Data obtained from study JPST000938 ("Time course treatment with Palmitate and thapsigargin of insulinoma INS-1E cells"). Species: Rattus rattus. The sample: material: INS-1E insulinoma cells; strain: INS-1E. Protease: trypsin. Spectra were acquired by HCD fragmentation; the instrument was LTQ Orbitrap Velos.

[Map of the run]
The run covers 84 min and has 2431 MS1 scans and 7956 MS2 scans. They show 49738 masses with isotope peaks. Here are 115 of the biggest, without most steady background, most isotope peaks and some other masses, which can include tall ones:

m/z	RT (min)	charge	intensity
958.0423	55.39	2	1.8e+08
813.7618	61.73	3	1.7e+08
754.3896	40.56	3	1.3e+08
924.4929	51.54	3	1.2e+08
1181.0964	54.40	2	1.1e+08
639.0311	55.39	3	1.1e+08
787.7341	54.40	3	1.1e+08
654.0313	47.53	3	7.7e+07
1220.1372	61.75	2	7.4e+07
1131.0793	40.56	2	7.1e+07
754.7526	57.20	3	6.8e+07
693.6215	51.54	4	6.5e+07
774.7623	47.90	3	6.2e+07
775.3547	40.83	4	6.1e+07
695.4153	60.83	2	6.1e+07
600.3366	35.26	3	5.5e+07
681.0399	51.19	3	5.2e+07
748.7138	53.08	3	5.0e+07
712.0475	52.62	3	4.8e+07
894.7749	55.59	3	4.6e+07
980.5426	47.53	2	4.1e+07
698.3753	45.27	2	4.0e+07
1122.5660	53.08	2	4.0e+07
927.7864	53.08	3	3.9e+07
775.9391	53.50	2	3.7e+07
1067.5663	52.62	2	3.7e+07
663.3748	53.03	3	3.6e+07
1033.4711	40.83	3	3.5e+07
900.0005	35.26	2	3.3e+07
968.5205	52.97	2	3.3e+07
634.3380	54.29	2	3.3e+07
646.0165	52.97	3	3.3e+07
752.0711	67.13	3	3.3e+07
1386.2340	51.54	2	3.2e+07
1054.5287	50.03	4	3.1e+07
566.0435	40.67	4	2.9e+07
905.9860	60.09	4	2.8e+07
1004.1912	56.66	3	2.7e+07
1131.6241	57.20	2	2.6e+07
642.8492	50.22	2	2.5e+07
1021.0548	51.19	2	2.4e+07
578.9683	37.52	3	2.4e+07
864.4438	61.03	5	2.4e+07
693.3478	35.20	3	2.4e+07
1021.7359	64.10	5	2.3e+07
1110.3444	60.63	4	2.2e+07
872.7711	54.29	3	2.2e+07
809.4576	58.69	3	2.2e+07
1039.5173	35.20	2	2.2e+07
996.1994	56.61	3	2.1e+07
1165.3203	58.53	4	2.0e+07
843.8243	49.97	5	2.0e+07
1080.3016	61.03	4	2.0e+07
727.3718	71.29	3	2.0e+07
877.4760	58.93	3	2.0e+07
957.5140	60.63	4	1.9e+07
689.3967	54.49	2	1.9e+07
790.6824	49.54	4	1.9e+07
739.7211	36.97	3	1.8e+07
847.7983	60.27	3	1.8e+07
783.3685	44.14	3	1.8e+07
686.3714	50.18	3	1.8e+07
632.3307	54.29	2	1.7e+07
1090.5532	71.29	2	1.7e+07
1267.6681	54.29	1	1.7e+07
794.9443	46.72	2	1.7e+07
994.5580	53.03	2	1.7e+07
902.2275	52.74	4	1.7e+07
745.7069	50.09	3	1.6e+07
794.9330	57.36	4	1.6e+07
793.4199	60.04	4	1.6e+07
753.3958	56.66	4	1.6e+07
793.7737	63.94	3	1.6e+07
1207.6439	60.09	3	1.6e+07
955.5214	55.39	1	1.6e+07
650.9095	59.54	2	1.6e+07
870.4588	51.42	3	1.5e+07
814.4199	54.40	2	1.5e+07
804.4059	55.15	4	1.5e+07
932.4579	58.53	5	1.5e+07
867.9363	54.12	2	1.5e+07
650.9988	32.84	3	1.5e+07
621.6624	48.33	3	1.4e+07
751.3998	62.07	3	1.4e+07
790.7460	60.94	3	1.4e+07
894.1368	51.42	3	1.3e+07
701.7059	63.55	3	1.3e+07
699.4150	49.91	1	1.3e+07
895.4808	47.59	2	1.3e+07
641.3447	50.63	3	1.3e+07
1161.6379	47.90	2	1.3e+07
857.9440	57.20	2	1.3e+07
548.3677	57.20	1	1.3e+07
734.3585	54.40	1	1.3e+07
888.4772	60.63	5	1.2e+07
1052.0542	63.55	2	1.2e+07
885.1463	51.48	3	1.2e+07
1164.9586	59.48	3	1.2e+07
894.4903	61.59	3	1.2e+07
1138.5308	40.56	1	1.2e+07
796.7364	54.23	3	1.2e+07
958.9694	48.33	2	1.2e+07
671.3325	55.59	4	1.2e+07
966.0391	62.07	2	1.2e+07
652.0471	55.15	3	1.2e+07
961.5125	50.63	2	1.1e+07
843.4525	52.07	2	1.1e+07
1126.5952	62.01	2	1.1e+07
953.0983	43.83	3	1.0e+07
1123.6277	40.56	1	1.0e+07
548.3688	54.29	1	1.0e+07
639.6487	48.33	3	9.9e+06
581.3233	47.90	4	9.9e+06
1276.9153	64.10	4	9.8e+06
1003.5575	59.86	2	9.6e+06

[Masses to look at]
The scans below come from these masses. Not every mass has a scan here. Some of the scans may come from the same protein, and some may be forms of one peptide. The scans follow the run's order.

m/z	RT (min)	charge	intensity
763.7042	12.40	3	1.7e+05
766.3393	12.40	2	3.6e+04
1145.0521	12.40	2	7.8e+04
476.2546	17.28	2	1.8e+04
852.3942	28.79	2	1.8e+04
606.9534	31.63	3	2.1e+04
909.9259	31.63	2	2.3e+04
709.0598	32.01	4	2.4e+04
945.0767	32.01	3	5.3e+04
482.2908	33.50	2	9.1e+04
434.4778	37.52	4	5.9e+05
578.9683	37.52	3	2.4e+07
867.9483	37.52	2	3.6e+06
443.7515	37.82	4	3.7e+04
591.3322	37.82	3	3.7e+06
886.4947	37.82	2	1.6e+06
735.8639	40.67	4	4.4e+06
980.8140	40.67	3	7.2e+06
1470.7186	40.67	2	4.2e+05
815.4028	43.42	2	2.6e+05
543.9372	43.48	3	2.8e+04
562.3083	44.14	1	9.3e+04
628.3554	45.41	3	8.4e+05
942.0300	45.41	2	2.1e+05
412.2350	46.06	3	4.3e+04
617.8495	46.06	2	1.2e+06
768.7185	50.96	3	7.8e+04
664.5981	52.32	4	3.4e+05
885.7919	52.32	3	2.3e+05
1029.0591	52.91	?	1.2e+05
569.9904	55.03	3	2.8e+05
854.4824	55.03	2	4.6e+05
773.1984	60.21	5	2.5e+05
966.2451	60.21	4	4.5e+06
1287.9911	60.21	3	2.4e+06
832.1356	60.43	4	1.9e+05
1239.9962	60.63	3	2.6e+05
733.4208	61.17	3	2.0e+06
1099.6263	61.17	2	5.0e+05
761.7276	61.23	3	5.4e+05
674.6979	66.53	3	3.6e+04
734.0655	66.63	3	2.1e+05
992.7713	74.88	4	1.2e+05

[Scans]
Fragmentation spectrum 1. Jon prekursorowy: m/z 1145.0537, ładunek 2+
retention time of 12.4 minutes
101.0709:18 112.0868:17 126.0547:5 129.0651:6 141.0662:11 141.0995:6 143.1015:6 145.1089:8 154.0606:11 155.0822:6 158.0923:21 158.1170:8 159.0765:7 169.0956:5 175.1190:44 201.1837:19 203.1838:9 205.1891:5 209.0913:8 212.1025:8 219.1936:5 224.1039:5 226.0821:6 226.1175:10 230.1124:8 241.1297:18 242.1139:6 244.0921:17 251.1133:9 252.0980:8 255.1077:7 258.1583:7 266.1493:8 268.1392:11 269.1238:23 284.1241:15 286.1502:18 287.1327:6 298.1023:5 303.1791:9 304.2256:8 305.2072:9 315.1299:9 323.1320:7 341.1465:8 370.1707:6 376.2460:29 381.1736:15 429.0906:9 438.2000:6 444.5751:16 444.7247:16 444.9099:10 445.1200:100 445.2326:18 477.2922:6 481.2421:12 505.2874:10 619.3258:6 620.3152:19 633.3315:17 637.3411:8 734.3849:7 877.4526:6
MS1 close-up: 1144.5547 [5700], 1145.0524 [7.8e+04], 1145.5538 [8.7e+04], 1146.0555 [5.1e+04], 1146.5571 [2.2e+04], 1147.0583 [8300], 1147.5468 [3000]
What each peak is: y1 at 175.12; b1 at 376.25; internal GTQ-H2O at 269.12; y1-NH3 at 158.09; b3 at 620.32; y2-NH3 at 286.15; imm Q at 101.07; imm R-NH3 at 112.09; y6 at 633.33; internal ADG at 244.09; internal PAD at 284.12; internal PPAD at 381.17; b2 at 505.29; y2 at 303.18; tag ion at 305.21; internal AQD at 315.13; internal PADG at 341.15; internal ATG-H2O at 212.10; internal PPA at 266.15; internal ATG at 230.11; a2 at 477.29; internal PPADG at 438.20; internal GTQ at 287.13
Possible identities:
1) (+304.21)-AEDREPPADGAQDATGTQR | fairly high, 90%
Protein: Ubiquitin carboxyl-terminal hydrolase 8 (Usp8, D3ZN39, Rattus norvegicus)

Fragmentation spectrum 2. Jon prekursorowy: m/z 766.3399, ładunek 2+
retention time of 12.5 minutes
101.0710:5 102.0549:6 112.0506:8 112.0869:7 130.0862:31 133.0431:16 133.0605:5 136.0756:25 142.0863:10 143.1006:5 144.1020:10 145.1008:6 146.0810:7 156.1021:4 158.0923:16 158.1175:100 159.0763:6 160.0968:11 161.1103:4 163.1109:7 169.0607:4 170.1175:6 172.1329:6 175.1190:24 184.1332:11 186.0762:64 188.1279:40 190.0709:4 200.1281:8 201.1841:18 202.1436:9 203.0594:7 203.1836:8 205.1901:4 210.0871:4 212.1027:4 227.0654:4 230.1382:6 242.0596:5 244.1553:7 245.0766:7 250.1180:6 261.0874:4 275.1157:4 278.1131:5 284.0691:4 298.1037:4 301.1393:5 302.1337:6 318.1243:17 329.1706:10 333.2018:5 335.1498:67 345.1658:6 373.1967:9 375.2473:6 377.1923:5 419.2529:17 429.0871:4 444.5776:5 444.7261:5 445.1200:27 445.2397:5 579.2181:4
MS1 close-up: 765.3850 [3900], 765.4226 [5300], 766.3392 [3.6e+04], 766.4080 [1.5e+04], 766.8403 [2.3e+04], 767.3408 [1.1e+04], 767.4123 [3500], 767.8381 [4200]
What each peak is: y2 at 335.15; imm Y at 136.08; y1 at 175.12; b1 at 419.25; y2-NH3 at 318.12; imm C(cam) at 133.04; y1-NH3 at 158.09; imm R-NH3 at 112.09; imm E at 102.05; imm Q at 101.07; y4 at 579.22
Possible identities:
1) (+304.21)-NYGQADEDC(+57.02)R | fairly high, 90%
Protein: Helicase with zinc finger (Helz, A0A8I6AMR5, Rattus norvegicus)

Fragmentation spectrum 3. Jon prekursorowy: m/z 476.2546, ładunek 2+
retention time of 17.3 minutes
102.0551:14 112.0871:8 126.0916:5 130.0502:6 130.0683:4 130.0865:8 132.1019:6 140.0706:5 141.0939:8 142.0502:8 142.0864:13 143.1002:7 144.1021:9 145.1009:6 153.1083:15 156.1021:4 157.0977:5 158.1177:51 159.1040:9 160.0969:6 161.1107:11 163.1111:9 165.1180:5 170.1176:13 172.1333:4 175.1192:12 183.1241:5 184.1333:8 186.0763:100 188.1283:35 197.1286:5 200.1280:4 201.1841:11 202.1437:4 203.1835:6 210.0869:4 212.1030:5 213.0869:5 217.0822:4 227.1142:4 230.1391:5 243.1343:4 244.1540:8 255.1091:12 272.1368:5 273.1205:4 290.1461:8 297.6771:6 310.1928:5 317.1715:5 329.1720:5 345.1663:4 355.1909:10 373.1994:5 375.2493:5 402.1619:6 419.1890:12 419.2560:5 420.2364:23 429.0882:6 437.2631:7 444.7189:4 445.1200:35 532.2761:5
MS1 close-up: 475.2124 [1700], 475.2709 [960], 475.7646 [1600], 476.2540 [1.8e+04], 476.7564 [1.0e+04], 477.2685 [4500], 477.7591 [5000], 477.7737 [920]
What each peak is: none made
Possible identities: unidentified

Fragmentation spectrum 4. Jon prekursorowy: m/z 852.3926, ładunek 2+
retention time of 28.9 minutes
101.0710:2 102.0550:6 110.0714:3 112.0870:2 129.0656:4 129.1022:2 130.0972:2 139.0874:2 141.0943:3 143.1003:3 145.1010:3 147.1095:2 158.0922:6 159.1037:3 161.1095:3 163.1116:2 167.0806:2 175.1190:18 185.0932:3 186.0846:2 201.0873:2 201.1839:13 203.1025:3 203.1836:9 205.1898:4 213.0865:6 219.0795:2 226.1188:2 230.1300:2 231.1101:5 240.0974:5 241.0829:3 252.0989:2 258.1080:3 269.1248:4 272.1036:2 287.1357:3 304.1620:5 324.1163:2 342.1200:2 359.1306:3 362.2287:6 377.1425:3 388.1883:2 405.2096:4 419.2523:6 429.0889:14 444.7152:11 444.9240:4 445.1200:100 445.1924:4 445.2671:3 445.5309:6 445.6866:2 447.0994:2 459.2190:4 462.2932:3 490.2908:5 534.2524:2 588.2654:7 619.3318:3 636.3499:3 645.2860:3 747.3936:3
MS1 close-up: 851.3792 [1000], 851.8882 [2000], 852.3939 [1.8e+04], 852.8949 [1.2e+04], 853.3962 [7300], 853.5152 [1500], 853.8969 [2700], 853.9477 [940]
What each peak is: y1 at 175.12; b2 at 419.25; imm E at 102.06; y1-NH3 at 158.09; b3 at 490.29; y2 at 304.16; y3 at 405.21; b4 at 619.33; y5-H2O at 645.29; b5 at 747.39; a3 at 462.29; y2-NH3 at 287.14; imm R-NH3 at 112.09; imm Q at 101.07; y4 at 534.25
Possible identities:
1) (+304.21)-GGAEQFM(+15.99)EETER | high, 99%
Protein: T-complex protein 1 subunit eta (Cct7, A0A8I6AR12, Rattus norvegicus)

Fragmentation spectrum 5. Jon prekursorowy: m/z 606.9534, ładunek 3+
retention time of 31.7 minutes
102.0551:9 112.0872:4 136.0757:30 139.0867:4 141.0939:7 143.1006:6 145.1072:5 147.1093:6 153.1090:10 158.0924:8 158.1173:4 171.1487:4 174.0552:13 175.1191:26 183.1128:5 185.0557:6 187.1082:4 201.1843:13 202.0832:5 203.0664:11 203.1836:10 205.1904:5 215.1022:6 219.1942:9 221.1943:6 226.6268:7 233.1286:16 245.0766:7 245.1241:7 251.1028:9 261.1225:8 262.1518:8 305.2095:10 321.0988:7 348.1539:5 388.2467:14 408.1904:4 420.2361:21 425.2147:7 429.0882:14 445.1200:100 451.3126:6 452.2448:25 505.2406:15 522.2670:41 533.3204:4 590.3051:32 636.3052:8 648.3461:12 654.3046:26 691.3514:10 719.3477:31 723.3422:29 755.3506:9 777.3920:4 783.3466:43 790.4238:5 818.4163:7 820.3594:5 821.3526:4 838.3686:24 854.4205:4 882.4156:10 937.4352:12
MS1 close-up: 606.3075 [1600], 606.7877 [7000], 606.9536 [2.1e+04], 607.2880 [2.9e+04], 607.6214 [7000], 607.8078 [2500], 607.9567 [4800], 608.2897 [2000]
What each peak is: b4 at 783.35; y4 at 522.27; b3-CH4SO at 590.31; b4-CH4SO at 719.35; imm Y at 136.08; y6 at 723.34; b3 at 654.30; y1 at 175.12; b1 at 452.24; y7 at 838.37; internal PY-CO at 233.13; y4-NH3 at 505.24; y8 at 937.44; internal SD at 203.07; tag ion at 305.21; b5 at 882.42; a4 at 755.35; internal YS at 251.10; imm E at 102.06; y2 at 262.15; internal PY at 261.12; y1-NH3 at 158.09; y5 at 636.31; b5-CH4SO at 818.42; y2-NH3 at 245.12; internal DE at 245.08; y3 at 425.21; internal SD-H2O at 185.06; internal VD at 215.10; internal PYS at 348.15; y7-H2O at 820.36; internal SN at 202.08; a5 at 854.42; y7-NH3 at 821.35; y3-NH3 at 408.19; internal VD-CO at 187.11; imm R-NH3 at 112.09
Possible identities:
1) (+304.21)-M(+15.99)SDEVVDSNPYSR | high, 99%
Protein: Ubiquitin-like modifier-activating enzyme 5 (Uba5, Q5M7A4, Rattus norvegicus)

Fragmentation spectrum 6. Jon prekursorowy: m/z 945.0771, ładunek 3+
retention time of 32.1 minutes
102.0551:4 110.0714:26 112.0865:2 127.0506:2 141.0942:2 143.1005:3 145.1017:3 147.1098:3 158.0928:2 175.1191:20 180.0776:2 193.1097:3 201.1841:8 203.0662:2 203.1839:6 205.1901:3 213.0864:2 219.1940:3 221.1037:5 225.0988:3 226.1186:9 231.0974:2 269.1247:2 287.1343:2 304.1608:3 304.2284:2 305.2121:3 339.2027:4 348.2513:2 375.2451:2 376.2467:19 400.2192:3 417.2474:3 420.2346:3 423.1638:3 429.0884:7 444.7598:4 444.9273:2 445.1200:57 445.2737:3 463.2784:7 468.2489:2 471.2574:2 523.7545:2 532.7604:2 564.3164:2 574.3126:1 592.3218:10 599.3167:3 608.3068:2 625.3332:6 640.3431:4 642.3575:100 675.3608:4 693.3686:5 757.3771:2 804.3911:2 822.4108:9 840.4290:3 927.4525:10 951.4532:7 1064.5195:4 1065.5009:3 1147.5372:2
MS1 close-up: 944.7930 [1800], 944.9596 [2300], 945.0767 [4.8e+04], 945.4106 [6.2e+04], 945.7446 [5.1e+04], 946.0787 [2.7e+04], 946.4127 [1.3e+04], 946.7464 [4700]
What each peak is: y5 at 642.36; imm H at 110.07; y1 at 175.12; b1 at 376.25; y8-CH4SO at 927.45; b3 at 592.32; internal PQ at 226.12; b5 at 822.41; b6 at 951.45; b2 at 463.28; y5-NH3 at 625.33; b4 at 693.37; imm E at 102.06; y9-CH4SO at 1064.52; b4-H2O at 675.36; internal PQL at 339.20; y3 at 417.25; b2-H2O at 445.27; y3-NH3 at 400.22; y7-CH4SO at 840.43; internal HS at 225.10; y2 at 304.16; b7 at 1065.50; tag ion at 305.21; internal ET at 231.10; y6 at 757.38; a3 at 564.32; internal DP at 213.09; y1-NH3 at 158.09; imm R-NH3 at 112.09; b5-H2O at 804.39; internal PQLE at 468.25; a1 at 348.25; internal SD at 203.07; y2-NH3 at 287.13; b3-H2O at 574.31
Possible identities:
1) (+304.21)-ASETEENGSDSFM(+15.99)HSM(+15.99)DPQLER | high, 99%
Protein: Dynamin-1 (Dnm1, P21575, Rattus norvegicus)

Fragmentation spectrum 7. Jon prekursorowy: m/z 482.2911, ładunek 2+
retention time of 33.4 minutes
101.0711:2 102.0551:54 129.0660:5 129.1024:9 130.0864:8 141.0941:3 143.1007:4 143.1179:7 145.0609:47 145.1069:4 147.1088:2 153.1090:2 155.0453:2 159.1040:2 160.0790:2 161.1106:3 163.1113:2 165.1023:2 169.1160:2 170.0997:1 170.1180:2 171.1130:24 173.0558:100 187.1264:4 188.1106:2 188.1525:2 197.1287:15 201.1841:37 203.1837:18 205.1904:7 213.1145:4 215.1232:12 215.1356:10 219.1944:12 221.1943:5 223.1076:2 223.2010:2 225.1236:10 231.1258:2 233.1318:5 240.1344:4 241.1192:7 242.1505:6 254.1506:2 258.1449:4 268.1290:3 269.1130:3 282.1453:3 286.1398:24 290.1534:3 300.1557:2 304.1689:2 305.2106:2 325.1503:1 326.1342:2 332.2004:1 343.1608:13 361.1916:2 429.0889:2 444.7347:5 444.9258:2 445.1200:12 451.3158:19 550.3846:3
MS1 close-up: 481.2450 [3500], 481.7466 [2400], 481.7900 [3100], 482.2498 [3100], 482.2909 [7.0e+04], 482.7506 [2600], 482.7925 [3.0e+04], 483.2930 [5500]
What each peak is: b3 at 286.14; a2 at 171.11; y1 at 451.32; b4 at 343.16; a3 at 258.14; b3-H2O at 268.13; tag ion at 305.21; b4-H2O at 325.15
Possible identities:
1) (+42.01)-GVSGLGK(+304.21) | low, 60%
Protein: Multidrug resistance-associated protein 1 (Abcc1, Q8CG09, Rattus norvegicus), if the peptide is right

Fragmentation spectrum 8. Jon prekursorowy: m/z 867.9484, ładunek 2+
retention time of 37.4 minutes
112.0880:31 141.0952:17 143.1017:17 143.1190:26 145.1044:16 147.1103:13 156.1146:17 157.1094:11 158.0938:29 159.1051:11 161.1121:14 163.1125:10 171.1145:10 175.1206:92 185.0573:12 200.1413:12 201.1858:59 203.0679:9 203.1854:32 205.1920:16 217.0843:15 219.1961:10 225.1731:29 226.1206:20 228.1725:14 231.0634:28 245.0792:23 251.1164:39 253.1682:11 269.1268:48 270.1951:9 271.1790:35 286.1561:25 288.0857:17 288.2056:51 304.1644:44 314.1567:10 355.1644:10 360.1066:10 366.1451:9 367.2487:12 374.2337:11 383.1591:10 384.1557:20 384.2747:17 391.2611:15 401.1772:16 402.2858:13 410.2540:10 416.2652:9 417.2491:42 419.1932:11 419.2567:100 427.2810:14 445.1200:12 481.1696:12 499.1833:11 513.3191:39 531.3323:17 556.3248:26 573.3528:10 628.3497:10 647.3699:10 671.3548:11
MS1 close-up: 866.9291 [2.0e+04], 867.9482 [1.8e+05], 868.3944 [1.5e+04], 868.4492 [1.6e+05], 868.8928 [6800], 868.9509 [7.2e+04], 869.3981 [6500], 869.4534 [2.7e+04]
What each peak is: b1 at 419.26; y1 at 175.12; y2 at 288.21; y2-NH3 at 271.18; imm R-NH3 at 112.09; y1-NH3 at 158.09; y4-NH3 at 556.32; internal DDG at 288.09; internal DER at 401.18; a1 at 391.26; y3-NH3 at 427.28; y1-H2O at 157.11; y5-NH3 at 671.35; b3 at 647.37; internal DDE at 360.11; y4 at 573.35; y2-H2O at 270.20
Possible identities:
1) (+304.21)-NLDDGIDDERLR | fairly high, 90%
Protein: Polyadenylate-binding protein 1 (Pabpc1, Q9EPH8, Rattus norvegicus)

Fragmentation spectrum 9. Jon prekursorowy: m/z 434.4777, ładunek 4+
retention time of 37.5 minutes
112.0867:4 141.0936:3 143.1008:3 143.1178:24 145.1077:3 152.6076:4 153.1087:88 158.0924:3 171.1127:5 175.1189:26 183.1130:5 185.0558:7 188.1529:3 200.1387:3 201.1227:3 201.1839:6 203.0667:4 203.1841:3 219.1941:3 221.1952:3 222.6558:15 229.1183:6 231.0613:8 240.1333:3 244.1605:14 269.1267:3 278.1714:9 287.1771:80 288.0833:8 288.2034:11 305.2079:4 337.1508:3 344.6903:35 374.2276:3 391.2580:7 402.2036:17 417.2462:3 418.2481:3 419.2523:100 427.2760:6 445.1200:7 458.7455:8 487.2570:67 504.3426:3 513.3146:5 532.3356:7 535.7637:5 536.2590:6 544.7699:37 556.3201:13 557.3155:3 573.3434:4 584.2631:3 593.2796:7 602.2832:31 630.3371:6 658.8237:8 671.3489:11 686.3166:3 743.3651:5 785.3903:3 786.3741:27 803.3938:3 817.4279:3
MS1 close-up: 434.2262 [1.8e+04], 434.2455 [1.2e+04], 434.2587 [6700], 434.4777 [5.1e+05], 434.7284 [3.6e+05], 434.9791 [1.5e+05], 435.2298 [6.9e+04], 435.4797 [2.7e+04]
Same neutral mass as scan 8, in a different charge state and at about the same time. The peaks in common include that scan's b1, y1, y2 and y4.
What each peak is: b1 at 419.25; y4^2 at 287.18; y8^2 at 487.26; y9^2 at 544.77; y5^2 at 344.69; y10^2 at 602.28; y6-NH3 at 786.37; y1 at 175.12; internal GI-CO at 143.12; y6^2 at 402.20; y3^2 at 222.66; y4-NH3 at 556.32; y5-NH3 at 671.35; y2 at 288.20; y4-H2O^2 at 278.17; y7^2 at 458.75; internal DD at 231.06; internal DDG at 288.08; y11^2 at 658.82; a1 at 391.26; y10-H2O^2 at 593.28; b2 at 532.34; b3-NH3 at 630.34; y3-NH3 at 427.28; internal LD at 229.12; y9-NH3^2 at 536.26; y9-H2O^2 at 535.76; internal GI at 171.11; internal DD-CO at 203.07; imm R-NH3 at 112.09; tag ion at 305.21; y4 at 573.34; y6 at 803.39; y4-NH3 isotope at 557.32; a2 at 504.34; y1-NH3 at 158.09; internal LD-CO at 201.12; y6-H2O at 785.39
Possible identities:
1) (+304.21)-NLDDGIDDERLR | high, 99%
Protein: Polyadenylate-binding protein 1 (Pabpc1, Q9EPH8, Rattus norvegicus)

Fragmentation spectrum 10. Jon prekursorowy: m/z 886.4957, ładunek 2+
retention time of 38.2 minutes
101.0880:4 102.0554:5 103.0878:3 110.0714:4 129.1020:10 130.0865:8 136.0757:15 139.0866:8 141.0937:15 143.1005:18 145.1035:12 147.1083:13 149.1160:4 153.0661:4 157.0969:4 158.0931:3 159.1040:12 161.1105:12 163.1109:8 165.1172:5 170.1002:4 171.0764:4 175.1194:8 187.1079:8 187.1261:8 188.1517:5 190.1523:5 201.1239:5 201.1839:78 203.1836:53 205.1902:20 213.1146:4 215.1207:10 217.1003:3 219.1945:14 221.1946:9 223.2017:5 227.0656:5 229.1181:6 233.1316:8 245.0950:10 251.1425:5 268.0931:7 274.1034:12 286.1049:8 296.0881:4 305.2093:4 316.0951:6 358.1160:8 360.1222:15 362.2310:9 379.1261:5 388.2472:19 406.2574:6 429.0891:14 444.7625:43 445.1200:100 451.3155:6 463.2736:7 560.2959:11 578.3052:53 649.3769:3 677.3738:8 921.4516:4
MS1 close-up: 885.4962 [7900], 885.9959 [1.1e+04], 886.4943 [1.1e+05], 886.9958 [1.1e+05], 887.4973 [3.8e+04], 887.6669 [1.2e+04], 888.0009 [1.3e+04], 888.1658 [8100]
What each peak is: b3 at 578.31; b3-H2O at 560.30; b4 at 677.37; y1 at 451.32; b1 at 406.26; imm E at 102.06; tag ion at 305.21; a4 at 649.38
Possible identities:
1) (+304.21)-TGDVEDSTVLK(+304.21) | fairly high, 90%
Protein: FAS-associated factor 1 (Faf1, A6JYZ8, Rattus norvegicus)

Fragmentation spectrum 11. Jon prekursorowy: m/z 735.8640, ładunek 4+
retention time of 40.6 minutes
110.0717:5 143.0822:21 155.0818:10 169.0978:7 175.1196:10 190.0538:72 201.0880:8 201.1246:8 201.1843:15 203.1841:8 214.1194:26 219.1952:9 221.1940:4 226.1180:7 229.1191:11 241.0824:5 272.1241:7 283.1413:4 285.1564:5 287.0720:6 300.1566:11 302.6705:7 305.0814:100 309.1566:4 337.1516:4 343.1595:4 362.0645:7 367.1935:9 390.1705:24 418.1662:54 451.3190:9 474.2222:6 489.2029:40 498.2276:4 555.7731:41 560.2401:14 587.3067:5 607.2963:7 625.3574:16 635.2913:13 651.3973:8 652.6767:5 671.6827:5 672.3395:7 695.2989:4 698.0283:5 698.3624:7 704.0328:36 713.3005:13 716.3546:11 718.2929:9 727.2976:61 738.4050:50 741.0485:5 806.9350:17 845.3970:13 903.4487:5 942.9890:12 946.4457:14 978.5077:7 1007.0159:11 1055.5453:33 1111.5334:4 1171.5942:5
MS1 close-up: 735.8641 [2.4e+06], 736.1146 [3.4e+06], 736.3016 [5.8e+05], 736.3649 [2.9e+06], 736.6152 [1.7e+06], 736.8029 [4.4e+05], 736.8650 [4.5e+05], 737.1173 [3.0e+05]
What each peak is: b2 at 305.08; b1 at 190.05; b3 at 418.17; y10^2 at 738.41; b4 at 489.20; y17^3 at 704.03; y17^2 at 1055.55; internal AAA at 214.12; a3 at 390.17; internal AA at 143.08; y11^2 at 806.94; y8^2 at 625.36; b5 at 560.24; y14^2 at 942.99; internal DL at 229.12; y16^2 at 1007.02; internal DLA at 300.16; internal PG at 155.08; y1 at 451.32; internal DL-CO at 201.12; internal AE at 201.09; y3 at 651.40; internal PGA at 226.12; internal AAE at 272.12; y15^2 at 978.51; b2-H2O at 287.07; y16^3 at 671.68; internal AAAA at 285.16; imm H at 110.07; b2-CH4SO at 241.08; y15^3 at 652.68; internal AAAE at 343.16; internal PGAG at 283.14; internal PGAGSQ at 498.23
Possible identities:
1) (+42.01)-M(+15.99)DLAAAAEPGAGSQHPEVRDEVAEK(+304.21) | high, 99%
Protein: DNA replication licensing factor MCM6 (Mcm6, B2RYL5, Rattus norvegicus)

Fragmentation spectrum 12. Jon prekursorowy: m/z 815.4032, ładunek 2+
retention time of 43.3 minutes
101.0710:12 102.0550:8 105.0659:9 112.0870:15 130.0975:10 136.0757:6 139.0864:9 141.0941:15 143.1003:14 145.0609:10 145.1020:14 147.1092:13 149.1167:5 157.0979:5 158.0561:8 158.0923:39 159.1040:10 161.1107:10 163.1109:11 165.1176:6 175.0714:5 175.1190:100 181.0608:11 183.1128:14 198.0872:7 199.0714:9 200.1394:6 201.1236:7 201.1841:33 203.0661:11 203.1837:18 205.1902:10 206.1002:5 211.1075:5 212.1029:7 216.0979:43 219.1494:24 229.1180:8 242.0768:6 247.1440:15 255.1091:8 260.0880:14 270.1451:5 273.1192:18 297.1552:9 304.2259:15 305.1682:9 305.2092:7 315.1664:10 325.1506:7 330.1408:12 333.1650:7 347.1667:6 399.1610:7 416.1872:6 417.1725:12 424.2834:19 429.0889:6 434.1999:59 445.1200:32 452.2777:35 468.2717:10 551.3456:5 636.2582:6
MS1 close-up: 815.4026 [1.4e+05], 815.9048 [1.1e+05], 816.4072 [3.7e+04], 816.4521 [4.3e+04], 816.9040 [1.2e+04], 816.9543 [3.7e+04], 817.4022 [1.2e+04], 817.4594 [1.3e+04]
What each peak is: y1 at 175.12; y4 at 434.20; y1-NH3 at 158.09; b1 at 452.28; a1 at 424.28; y2-NH3 at 273.12; imm R-NH3 at 112.09; internal DSG at 260.09; y3-NH3 at 330.14; y4-NH3 at 417.17; imm Q at 101.07; internal VSQ at 315.17; internal VSQ-H2O at 297.16; imm E at 102.06; tag ion at 305.21; y3 at 347.17; y4-H2O at 416.19; y6 at 636.26; internal DSG-H2O at 242.08; b2 at 551.35
Possible identities:
1) (+304.21)-FVSQVESDSGDR | high, 99%
Protein: Hexokinase-4 (Gck, P17712, Rattus norvegicus)

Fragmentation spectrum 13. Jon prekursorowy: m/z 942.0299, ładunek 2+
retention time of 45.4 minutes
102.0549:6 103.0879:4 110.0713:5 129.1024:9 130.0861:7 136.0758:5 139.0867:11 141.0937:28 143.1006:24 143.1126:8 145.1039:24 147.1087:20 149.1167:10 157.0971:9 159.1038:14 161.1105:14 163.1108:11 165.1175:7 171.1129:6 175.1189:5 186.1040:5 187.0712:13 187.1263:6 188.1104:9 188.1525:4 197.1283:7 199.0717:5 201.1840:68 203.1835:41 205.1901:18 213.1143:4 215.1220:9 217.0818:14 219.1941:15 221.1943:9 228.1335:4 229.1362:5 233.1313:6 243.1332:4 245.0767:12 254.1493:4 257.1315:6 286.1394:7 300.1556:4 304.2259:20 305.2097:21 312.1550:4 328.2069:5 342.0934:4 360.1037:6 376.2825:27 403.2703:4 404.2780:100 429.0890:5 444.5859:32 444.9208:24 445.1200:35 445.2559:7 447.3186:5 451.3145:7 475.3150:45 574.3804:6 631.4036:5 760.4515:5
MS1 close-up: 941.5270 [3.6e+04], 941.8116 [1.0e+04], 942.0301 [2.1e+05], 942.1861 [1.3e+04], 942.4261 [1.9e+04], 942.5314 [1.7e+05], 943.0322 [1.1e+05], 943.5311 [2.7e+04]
What each peak is: b1 at 404.28; b2 at 475.32; a1 at 376.28; tag ion at 305.21; internal VGE at 286.14; y1 at 451.31; b3 at 574.38; imm E at 102.05; internal DED at 360.10; b5 at 760.45; b4 at 631.40; a2 at 447.32; internal AVG at 228.13; internal GEL at 300.16; internal DED-H2O at 342.09
Possible identities:
1) (+304.21)-VAVGELTDEDVK(+304.21) | high, 99%
Protein: DNA replication licensing factor MCM2 (Mcm2, D3ZP96, Rattus norvegicus)

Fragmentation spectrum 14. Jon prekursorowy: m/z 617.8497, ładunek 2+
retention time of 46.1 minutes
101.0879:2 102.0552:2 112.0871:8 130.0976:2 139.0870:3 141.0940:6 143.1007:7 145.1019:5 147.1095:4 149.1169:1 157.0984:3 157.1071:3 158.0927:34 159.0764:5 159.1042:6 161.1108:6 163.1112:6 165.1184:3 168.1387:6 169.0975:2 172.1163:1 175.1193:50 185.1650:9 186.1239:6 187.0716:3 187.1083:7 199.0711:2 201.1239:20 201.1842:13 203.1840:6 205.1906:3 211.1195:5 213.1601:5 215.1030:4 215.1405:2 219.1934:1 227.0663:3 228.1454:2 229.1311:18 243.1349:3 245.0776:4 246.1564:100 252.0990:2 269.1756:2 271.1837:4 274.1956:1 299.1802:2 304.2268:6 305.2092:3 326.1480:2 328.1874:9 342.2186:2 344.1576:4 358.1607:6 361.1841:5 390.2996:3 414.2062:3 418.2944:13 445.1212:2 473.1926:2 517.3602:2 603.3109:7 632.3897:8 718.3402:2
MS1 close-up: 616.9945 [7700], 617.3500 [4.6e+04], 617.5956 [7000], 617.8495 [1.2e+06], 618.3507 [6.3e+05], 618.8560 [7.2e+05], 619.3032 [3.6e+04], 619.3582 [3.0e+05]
What each peak is: y2 at 246.16; y1 at 175.12; y1-NH3 at 158.09; y2-NH3 at 229.13; b1 at 418.29; internal VDI at 328.19; b3 at 632.39; imm R-NH3 at 112.09; internal VD-CO at 187.11; y5 at 603.31; internal DIE at 358.16; y3 at 361.18; internal DA-CO at 159.08; internal ED at 245.08; internal VD at 215.10; y3-NH3 at 344.16; a1 at 390.30; y1-H2O at 157.11; internal DA at 187.07; internal IE at 243.13; tag ion at 305.21; internal ED-H2O at 227.07; imm E at 102.06; internal IE-CO at 215.14; y2-H2O at 228.15; b2 at 517.36; y4-NH3 at 473.19; y6 at 718.34
Possible identities:
1) (+304.21)-LVDIEDAR | high, 99%
Protein: Sodium/hydrogen exchanger 8 (Slc9a8, Q4L208, Rattus norvegicus)

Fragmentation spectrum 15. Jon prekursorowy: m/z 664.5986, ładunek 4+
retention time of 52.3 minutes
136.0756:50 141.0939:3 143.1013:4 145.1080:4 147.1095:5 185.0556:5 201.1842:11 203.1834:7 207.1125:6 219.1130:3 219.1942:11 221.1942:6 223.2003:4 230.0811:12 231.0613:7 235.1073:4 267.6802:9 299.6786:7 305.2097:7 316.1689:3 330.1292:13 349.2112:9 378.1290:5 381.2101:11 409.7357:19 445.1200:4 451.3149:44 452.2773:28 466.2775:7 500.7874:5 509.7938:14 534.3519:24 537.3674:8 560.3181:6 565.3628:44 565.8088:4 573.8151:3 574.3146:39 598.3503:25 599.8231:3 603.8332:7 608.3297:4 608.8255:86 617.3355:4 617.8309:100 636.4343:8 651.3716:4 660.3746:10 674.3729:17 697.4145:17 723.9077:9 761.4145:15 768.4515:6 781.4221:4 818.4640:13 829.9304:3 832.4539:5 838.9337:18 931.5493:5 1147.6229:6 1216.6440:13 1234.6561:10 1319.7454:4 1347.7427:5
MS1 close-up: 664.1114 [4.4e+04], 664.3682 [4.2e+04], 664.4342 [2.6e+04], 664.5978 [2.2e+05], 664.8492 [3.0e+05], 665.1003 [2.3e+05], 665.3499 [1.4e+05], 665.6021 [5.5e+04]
What each peak is: b8^2 at 617.83; b8-H2O^2 at 608.83; imm Y at 136.08; y1 at 451.31; b7^2 at 574.31; y2 at 598.35; y2-CH4SO at 534.35; b4^2 at 409.74; b12^2 at 838.93; b9^2 at 674.37; y3-CH4SO at 697.41; y3 at 761.41; b6^2 at 509.79; internal VN(+0.98)D at 330.13; b4 at 818.46; b8-H2O at 1216.64; y3^2 at 381.21; b8 at 1234.66; b10^2 at 723.91; y3-CH4SO^2 at 349.21; y2-CH4SO^2 at 267.68; y2^2 at 299.68; tag ion at 305.21; b5^2 at 466.28; internal N(+0.98)D at 231.06; b7 at 1147.62; y4-CH4SO at 768.45; internal AY-CO at 207.11; b5 at 931.55; internal N(+0.98)DF at 378.13; b9 at 1347.74; y4 at 832.45; b6-H2O^2 at 500.79; internal AY at 235.11; a9 at 1319.75; b11^2 at 781.42; b12-H2O^2 at 829.93; internal FA at 219.11
Possible identities:
1) (+304.21)-RLEDLSESIVN(+0.98)DFAYM(+15.99)K(+304.21) | high, 98%
Protein: Transmembrane emp24 domain-containing protein 10 (Tmed10, Q63584, Rattus norvegicus)

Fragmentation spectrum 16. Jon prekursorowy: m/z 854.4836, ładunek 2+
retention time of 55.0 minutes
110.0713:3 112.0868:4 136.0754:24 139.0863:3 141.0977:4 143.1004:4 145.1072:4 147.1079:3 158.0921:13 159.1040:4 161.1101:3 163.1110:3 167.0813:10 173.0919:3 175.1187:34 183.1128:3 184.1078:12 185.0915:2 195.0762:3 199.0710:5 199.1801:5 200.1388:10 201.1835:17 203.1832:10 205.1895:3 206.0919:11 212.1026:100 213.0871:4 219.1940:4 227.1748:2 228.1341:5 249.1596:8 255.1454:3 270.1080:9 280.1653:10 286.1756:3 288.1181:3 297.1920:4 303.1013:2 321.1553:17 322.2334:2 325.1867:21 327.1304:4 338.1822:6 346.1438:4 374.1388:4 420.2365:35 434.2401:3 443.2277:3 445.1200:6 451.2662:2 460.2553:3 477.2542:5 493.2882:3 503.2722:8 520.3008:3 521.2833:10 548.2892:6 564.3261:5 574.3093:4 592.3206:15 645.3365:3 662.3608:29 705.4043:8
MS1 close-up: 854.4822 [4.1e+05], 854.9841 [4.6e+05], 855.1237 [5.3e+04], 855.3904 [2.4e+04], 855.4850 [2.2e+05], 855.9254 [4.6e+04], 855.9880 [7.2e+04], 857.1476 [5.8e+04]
What each peak is: b1 at 420.24; y1 at 175.12; y5 at 662.36; imm Y at 136.08; internal PNI at 325.19; y2-NH3 at 321.16; b3 at 592.32; y1-NH3 at 158.09; b2 at 521.28; b2-H2O at 503.27; b4 at 705.40; y4-NH3 at 548.29; y2 at 338.18; a3 at 564.33; imm R-NH3 at 112.09; b3-H2O at 574.31; internal DPN at 327.13; y5-NH3 at 645.34; a2 at 493.29; internal TAL at 286.18; y3-NH3 at 434.24; y3 at 451.27
Possible identities:
1) (+304.21)-DTALLLDPNIYR | high, 99%
Protein: AE binding protein 2 (Aebp2, A0A8I6A054, Rattus norvegicus)

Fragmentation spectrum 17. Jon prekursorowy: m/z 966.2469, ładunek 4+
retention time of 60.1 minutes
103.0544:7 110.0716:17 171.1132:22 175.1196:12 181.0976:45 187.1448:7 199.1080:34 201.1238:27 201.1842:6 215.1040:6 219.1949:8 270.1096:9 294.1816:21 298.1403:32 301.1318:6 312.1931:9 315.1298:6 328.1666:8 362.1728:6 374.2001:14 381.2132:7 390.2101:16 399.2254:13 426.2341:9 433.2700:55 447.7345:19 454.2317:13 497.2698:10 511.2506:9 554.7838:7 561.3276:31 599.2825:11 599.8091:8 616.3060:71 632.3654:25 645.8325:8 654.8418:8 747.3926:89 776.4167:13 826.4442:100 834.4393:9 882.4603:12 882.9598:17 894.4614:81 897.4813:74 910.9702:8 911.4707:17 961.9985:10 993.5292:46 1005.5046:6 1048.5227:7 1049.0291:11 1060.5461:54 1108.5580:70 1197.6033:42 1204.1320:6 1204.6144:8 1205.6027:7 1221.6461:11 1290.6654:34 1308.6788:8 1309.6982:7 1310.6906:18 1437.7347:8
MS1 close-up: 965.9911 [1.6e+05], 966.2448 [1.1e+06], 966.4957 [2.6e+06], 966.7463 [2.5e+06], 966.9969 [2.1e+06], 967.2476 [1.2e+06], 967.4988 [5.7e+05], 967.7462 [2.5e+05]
What each peak is: y7 at 826.44; b4 at 747.39; b5 at 894.46; y8 at 897.48; y5 at 616.31; b7 at 1108.56; b1 at 433.27; y9 at 1060.55; b6 at 993.53; internal PT-H2O at 181.10; y10 at 1197.60; b9-H2O at 1290.67; internal PT at 199.11; b2 at 561.33; internal LS at 201.12; b3 at 632.37; internal PT-CO at 171.11; internal PTI-H2O at 294.18; y11 at 1310.69; imm H at 110.07; y17^2 isotope at 911.47; y16^2 isotope at 882.96; y3 at 390.21; y14^2 at 776.42; internal PN(+0.98)GAI at 454.23; internal PTIS at 399.23; y1 at 175.12; y16^2 at 882.46; y20^2 isotope at 1049.03; b8 at 1221.65; precursor-NH3^4 at 962.00; internal PTI at 312.19; internal GPN(+0.98) at 270.11; b10-H2O at 1437.73; y17^2 at 910.97; b9 at 1308.68; b8-NH3 at 1204.61; y20^2 at 1048.52; b8-NH3 isotope at 1205.60; b9 isotope at 1309.70; internal QAD at 315.13; internal DFV at 362.17; internal VD at 215.10; internal HY at 301.13; y23^2 at 1204.13
Possible identities:
1) (+304.21)-QQADFVDLSFPTISSTGPN(+0.98)GAIIHYAPIPETNR | fairly high, 90%
Protein: Xaa-Pro aminopeptidase 1 (Xpnpep1, O54975, Rattus norvegicus)

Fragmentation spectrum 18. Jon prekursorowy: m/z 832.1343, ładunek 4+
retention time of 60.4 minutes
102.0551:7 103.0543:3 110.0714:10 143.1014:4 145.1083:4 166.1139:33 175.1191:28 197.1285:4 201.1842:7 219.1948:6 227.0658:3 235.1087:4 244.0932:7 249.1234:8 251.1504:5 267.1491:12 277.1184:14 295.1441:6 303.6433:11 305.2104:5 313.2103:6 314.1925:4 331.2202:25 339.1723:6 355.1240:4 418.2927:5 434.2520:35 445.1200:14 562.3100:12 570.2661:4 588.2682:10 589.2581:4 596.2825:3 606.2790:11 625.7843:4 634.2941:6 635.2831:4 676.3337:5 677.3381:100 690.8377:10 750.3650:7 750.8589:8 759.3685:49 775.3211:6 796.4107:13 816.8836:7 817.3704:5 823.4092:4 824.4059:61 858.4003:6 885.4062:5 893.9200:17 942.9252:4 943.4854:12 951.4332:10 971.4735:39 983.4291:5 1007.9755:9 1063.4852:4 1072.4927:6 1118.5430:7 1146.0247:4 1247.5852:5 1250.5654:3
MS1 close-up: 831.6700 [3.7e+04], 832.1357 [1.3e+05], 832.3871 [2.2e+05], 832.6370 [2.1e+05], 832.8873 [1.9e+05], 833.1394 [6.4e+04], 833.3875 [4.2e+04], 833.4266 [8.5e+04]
What each peak is: b3 at 677.34; b4 at 824.41; y12^2 at 759.37; b5 at 971.47; b1 at 434.25; y2^2 at 166.11; y1 at 175.12; y2 at 331.22; internal FE at 277.12; a4 at 796.41; a5 at 943.49; b2 at 562.31; internal FF-CO at 267.15; y4^2 at 303.64; y4 at 606.28; y16-CH4SO^2 at 951.43; y4-H2O at 588.27; imm H at 110.07; y11^2 at 690.84; y12-NH3^2 at 750.86; internal FE-CO at 249.12; y12-H2O^2 at 750.37; imm E at 102.06; internal QD at 244.09; b6 at 1118.54; y13^2 at 816.88; internal FF at 295.14; y6-NH3 at 775.32; y10^2 at 634.29; y2-H2O at 313.21; y16^2 at 983.43; tag ion at 305.21; b7 at 1247.59; internal HL at 251.15; y10-NH3^2 at 625.78; y4-NH3 at 589.26; internal SF at 235.11; y9^2 at 570.27; y2-NH3 at 314.19; y10-NH3 at 1250.57
Possible identities:
1) (+304.21)-EQDFFFELDAM(+15.99)DHLQSFIADC(+57.02)DRR | high, 99%
Protein: RNA-binding protein Luc7-like (Luc7l2, B2RYP6, Rattus norvegicus)

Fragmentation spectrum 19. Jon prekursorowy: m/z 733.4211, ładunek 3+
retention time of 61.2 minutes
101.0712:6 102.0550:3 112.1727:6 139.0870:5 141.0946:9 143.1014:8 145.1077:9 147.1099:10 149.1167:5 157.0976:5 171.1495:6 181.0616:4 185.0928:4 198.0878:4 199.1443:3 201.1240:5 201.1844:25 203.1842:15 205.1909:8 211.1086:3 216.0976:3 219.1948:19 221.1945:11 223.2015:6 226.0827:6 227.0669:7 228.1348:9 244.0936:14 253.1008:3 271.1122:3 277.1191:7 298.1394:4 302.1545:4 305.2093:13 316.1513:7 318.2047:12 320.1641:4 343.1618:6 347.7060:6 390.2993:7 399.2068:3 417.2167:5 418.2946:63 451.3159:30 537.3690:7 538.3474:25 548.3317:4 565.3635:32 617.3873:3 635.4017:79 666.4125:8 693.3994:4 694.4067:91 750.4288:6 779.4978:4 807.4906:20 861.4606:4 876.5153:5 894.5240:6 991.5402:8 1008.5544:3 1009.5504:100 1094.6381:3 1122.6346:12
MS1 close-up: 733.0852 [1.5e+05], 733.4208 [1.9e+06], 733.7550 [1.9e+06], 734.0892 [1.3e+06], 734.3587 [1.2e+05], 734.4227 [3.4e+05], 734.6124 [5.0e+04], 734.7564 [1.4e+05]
What each peak is: b6 at 1009.55; b3 at 694.41; y3 at 635.40; b1 at 418.29; b2 at 565.36; y1 at 451.32; y2 at 538.35; b4 at 807.49; internal QD at 244.09; tag ion at 305.21; y3^2 at 318.20; b7 at 1122.63; internal VQ at 228.13; a3 at 666.41; b6-H2O at 991.54; a2 at 537.37; a1 at 390.30; internal ISD at 316.15; internal FE at 277.12; b5 at 894.52; y4 at 750.43; internal VV-CO at 171.15; internal VQD at 343.16; imm Q at 101.07; internal PS-CO at 157.10; internal IS at 201.12; b5-H2O at 876.52; internal ISD-H2O at 298.14; internal PS at 185.09; a4 at 779.50; y5-NH3 at 861.46; a7 at 1094.64; y3-H2O at 617.39; internal VV at 199.14; internal QD-CO at 216.10; imm E at 102.06
Possible identities:
1) (+304.21)-LFEISDIVVQDPSK(+304.21) | high, 99%
Protein: Phenylalanine--tRNA ligase beta subunit (Farsb, Q68FT7, Rattus norvegicus)

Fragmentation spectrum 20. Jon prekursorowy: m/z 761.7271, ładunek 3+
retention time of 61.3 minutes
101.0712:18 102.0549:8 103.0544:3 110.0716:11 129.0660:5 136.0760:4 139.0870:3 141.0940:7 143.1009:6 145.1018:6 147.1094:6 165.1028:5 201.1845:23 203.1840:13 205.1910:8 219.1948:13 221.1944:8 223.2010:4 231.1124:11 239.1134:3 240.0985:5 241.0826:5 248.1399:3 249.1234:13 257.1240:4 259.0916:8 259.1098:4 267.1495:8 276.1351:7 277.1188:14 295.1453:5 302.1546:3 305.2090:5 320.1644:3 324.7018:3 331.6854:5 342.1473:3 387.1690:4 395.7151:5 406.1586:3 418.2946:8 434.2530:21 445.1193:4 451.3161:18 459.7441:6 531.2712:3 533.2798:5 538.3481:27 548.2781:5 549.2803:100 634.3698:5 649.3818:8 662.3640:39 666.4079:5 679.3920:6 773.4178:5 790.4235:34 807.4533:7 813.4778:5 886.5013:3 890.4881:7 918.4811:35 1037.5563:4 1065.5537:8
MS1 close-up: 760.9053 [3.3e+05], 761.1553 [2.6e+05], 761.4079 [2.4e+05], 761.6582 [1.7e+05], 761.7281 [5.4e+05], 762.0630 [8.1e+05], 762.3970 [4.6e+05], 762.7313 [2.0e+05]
What each peak is: b2 at 549.28; b3 at 662.36; b5 at 918.48; b4 at 790.42; y2 at 538.35; b1 at 434.25; y1 at 451.32; imm Q at 101.07; internal FE at 277.12; internal FE-CO at 249.12; internal FF-CO at 267.15; internal EE at 259.09; b6 at 1065.55; y3-NH3 at 649.38; imm E at 102.05; internal QF at 276.14; a5 at 890.49; tag ion at 305.21; internal EE-H2O at 241.08; y3 at 666.41; internal FF at 295.15; a3 at 634.37; y4 at 813.48; internal FE-H2O at 259.11; internal QQ at 257.12; a6 at 1037.56; b2-H2O at 531.27; internal FEE at 406.16; internal QF-CO at 248.14; y3-H2O^2 at 324.70
Possible identities:
1) (+304.21)-EDIQQFFEEFQSK(+304.21) | high, 99%
Protein: Putative E3 ubiquitin-protein ligase UBR7 (Ubr7, F7F1G3, Rattus norvegicus)

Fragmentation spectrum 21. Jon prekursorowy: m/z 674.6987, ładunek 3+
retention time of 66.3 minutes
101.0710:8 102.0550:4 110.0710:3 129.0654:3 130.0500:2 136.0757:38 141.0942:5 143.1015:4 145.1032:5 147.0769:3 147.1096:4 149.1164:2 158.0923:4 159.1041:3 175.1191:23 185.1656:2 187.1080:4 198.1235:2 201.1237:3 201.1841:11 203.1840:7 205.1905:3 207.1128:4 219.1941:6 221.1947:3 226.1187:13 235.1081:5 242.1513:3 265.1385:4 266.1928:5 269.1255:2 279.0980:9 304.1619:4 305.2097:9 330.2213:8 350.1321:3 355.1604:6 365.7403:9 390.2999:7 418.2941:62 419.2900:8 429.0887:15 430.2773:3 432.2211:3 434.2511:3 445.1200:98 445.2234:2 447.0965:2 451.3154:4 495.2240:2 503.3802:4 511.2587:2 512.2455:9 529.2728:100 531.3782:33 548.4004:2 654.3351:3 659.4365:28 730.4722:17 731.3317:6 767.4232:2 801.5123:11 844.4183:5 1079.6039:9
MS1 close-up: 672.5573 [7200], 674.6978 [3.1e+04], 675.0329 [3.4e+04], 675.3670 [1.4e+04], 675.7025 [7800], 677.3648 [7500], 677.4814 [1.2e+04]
What each peak is: y4 at 529.27; b1 at 418.29; imm Y at 136.08; b2 at 531.38; b3 at 659.44; y1 at 175.12; b4 at 730.47; internal PQ at 226.12; b5 at 801.51; internal YD at 279.10; y4-NH3 at 512.25; tag ion at 305.21; b7 at 1079.60; b1 isotope at 419.29; imm Q at 101.07; a1 at 390.30; internal PQE at 355.16; y6 at 731.33; y7 at 844.42; internal AY at 235.11; y2 at 304.16; a2 at 503.38; y1-NH3 at 158.09; internal AY-CO at 207.11; imm E at 102.06; y4^2 at 265.14; internal LS at 201.12; internal IQ at 242.15; internal AYD at 350.13; y3 at 432.22; internal PQ-CO at 198.12; y4-H2O at 511.26
Possible identities:
1) (+304.21)-LIQAAYDVLSDPQER | high, 99%
Protein: DnaJ heat shock protein family (Hsp40) member C21 (Dnajc21, A0A0G2QC19, Rattus norvegicus)

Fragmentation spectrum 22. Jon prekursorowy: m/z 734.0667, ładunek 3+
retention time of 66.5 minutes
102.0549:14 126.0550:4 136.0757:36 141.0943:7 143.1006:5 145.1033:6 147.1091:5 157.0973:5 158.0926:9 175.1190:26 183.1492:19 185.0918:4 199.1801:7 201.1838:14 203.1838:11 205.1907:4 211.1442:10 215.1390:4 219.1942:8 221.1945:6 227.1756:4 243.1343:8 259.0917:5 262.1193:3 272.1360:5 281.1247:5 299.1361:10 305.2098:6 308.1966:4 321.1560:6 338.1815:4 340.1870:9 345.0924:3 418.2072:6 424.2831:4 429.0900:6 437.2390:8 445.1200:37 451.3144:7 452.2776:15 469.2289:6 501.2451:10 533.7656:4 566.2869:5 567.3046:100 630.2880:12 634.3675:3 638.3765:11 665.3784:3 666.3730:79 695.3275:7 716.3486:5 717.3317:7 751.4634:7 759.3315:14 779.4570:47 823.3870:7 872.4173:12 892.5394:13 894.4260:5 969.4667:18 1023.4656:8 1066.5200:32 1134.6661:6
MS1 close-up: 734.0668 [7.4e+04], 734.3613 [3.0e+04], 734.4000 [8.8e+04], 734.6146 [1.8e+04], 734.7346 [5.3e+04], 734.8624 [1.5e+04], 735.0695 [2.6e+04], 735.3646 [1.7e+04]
What each peak is: b2 at 567.30; b3 at 666.37; b4 at 779.46; imm Y at 136.08; y8 at 1066.52; y1 at 175.12; internal PL-CO at 183.15; y7 at 969.47; b1 at 452.28; imm E at 102.05; y5 at 759.33; b5 at 892.54; y6 at 872.42; y4 at 630.29; a3 at 638.38; internal PL at 211.14; y3 at 501.25; internal LEP at 340.19; y1-NH3 at 158.09; internal LEPP at 437.24; internal LE at 243.13; a4 at 751.46; internal IL-CO at 199.18; y2-NH3 at 321.16; tag ion at 305.21; internal PLEE at 469.23; b7 at 1134.67; internal PPLEE at 566.29; internal EE at 259.09; internal IL at 227.18; y2 at 338.18; internal PPL at 308.20; a1 at 424.28; internal LE-CO at 215.14; y8^2 at 533.77
Possible identities:
1) (+304.21)-FDVILLEPPLEEYYR | high, 99%
Protein: N(6)-adenosine-methyltransferase non-catalytic subunit METTL14 (Mettl14, A6HVI9, Rattus norvegicus)

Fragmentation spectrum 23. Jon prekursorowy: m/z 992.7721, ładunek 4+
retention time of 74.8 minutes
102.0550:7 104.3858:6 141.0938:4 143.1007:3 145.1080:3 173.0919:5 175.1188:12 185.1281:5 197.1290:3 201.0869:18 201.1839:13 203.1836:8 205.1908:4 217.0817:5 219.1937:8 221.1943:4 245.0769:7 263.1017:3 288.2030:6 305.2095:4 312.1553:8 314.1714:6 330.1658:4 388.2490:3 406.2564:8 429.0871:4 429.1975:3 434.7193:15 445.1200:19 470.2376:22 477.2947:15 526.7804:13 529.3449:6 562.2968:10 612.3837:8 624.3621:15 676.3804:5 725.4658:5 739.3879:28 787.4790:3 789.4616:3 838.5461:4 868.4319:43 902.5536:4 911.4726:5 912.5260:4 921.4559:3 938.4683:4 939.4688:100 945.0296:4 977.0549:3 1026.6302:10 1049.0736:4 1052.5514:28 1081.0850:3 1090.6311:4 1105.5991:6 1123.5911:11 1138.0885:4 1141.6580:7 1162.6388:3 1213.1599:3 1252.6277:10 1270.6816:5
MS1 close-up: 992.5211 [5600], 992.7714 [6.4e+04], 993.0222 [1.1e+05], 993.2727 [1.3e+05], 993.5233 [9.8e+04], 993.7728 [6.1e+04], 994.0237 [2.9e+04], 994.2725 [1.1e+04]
What each peak is: none made
Possible identities: unidentified

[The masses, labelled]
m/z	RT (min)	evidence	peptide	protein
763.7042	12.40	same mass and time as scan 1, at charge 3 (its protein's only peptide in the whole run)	(+304.21)-AEDREPPADGAQDATGTQR	Usp8 (rests on one peptide)
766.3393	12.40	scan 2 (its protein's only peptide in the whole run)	(+304.21)-NYGQADEDC(+57.02)R	Helz (rests on one peptide)
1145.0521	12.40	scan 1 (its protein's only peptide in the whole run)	(+304.21)-AEDREPPADGAQDATGTQR	Usp8 (rests on one peptide)
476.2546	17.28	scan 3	unlabelled	-
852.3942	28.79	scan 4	(+304.21)-GGAEQFM(+15.99)EETER	Cct7
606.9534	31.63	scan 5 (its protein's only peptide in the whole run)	(+304.21)-M(+15.99)SDEVVDSNPYSR	Uba5 (rests on one peptide)
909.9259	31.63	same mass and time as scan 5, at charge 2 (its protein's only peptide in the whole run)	(+304.21)-M(+15.99)SDEVVDSNPYSR	Uba5 (rests on one peptide)
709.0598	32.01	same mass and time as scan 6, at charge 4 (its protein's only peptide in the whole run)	(+304.21)-ASETEENGSDSFM(+15.99)HSM(+15.99)DPQLER	Dnm1 (rests on one peptide)
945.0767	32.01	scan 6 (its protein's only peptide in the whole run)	(+304.21)-ASETEENGSDSFM(+15.99)HSM(+15.99)DPQLER	Dnm1 (rests on one peptide)
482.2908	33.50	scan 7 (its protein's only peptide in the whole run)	(+42.01)-GVSGLGK(+304.21) (uncertain)	Abcc1, if the peptide is right (rests on one peptide)
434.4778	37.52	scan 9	(+304.21)-NLDDGIDDERLR	Pabpc1
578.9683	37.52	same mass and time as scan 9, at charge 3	(+304.21)-NLDDGIDDERLR	Pabpc1
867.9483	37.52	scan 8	(+304.21)-NLDDGIDDERLR	Pabpc1
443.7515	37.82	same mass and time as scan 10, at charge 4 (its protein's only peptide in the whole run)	(+304.21)-TGDVEDSTVLK(+304.21)	Faf1 (rests on one peptide)
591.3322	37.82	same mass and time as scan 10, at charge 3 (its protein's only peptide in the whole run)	(+304.21)-TGDVEDSTVLK(+304.21)	Faf1 (rests on one peptide)
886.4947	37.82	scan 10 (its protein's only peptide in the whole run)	(+304.21)-TGDVEDSTVLK(+304.21)	Faf1 (rests on one peptide)
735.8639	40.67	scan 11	(+42.01)-M(+15.99)DLAAAAEPGAGSQHPEVRDEVAEK(+304.21)	Mcm6
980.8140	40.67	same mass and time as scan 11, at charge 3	(+42.01)-M(+15.99)DLAAAAEPGAGSQHPEVRDEVAEK(+304.21)	Mcm6
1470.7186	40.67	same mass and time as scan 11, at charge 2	(+42.01)-M(+15.99)DLAAAAEPGAGSQHPEVRDEVAEK(+304.21)	Mcm6
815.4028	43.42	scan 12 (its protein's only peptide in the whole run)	(+304.21)-FVSQVESDSGDR	Gck (rests on one peptide)
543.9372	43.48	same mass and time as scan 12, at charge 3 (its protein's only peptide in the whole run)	(+304.21)-FVSQVESDSGDR	Gck (rests on one peptide)
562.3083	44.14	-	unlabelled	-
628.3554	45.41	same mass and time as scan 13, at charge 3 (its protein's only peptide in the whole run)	(+304.21)-VAVGELTDEDVK(+304.21)	Mcm2 (rests on one peptide)
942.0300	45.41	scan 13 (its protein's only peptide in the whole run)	(+304.21)-VAVGELTDEDVK(+304.21)	Mcm2 (rests on one peptide)
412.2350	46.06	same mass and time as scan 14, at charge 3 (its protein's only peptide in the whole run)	(+304.21)-LVDIEDAR	Slc9a8 (rests on one peptide)
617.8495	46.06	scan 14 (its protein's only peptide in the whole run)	(+304.21)-LVDIEDAR	Slc9a8 (rests on one peptide)
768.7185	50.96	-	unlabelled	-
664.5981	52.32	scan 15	(+304.21)-RLEDLSESIVN(+0.98)DFAYM(+15.99)K(+304.21)	Tmed10
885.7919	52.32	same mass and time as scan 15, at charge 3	(+304.21)-RLEDLSESIVN(+0.98)DFAYM(+15.99)K(+304.21)	Tmed10
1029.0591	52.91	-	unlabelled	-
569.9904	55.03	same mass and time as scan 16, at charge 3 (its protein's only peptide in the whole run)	(+304.21)-DTALLLDPNIYR	Aebp2 (rests on one peptide)
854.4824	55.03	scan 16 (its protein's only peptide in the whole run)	(+304.21)-DTALLLDPNIYR	Aebp2 (rests on one peptide)
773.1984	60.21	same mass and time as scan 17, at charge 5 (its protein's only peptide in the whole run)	(+304.21)-QQADFVDLSFPTISSTGPN(+0.98)GAIIHYAPIPETNR	Xpnpep1 (rests on one peptide)
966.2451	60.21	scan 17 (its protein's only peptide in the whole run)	(+304.21)-QQADFVDLSFPTISSTGPN(+0.98)GAIIHYAPIPETNR	Xpnpep1 (rests on one peptide)
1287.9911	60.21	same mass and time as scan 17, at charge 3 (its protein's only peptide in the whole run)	(+304.21)-QQADFVDLSFPTISSTGPN(+0.98)GAIIHYAPIPETNR	Xpnpep1 (rests on one peptide)
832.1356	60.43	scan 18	(+304.21)-EQDFFFELDAM(+15.99)DHLQSFIADC(+57.02)DRR	Luc7l2
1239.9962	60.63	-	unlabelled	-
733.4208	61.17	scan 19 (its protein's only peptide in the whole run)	(+304.21)-LFEISDIVVQDPSK(+304.21)	Farsb (rests on one peptide)
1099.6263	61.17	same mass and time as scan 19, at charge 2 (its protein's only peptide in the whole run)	(+304.21)-LFEISDIVVQDPSK(+304.21)	Farsb (rests on one peptide)
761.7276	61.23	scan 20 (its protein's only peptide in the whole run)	(+304.21)-EDIQQFFEEFQSK(+304.21)	Ubr7 (rests on one peptide)
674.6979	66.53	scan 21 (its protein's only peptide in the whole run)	(+304.21)-LIQAAYDVLSDPQER	Dnajc21 (rests on one peptide)
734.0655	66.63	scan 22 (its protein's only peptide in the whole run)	(+304.21)-FDVILLEPPLEEYYR	Mettl14 (rests on one peptide)
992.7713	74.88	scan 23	unlabelled	-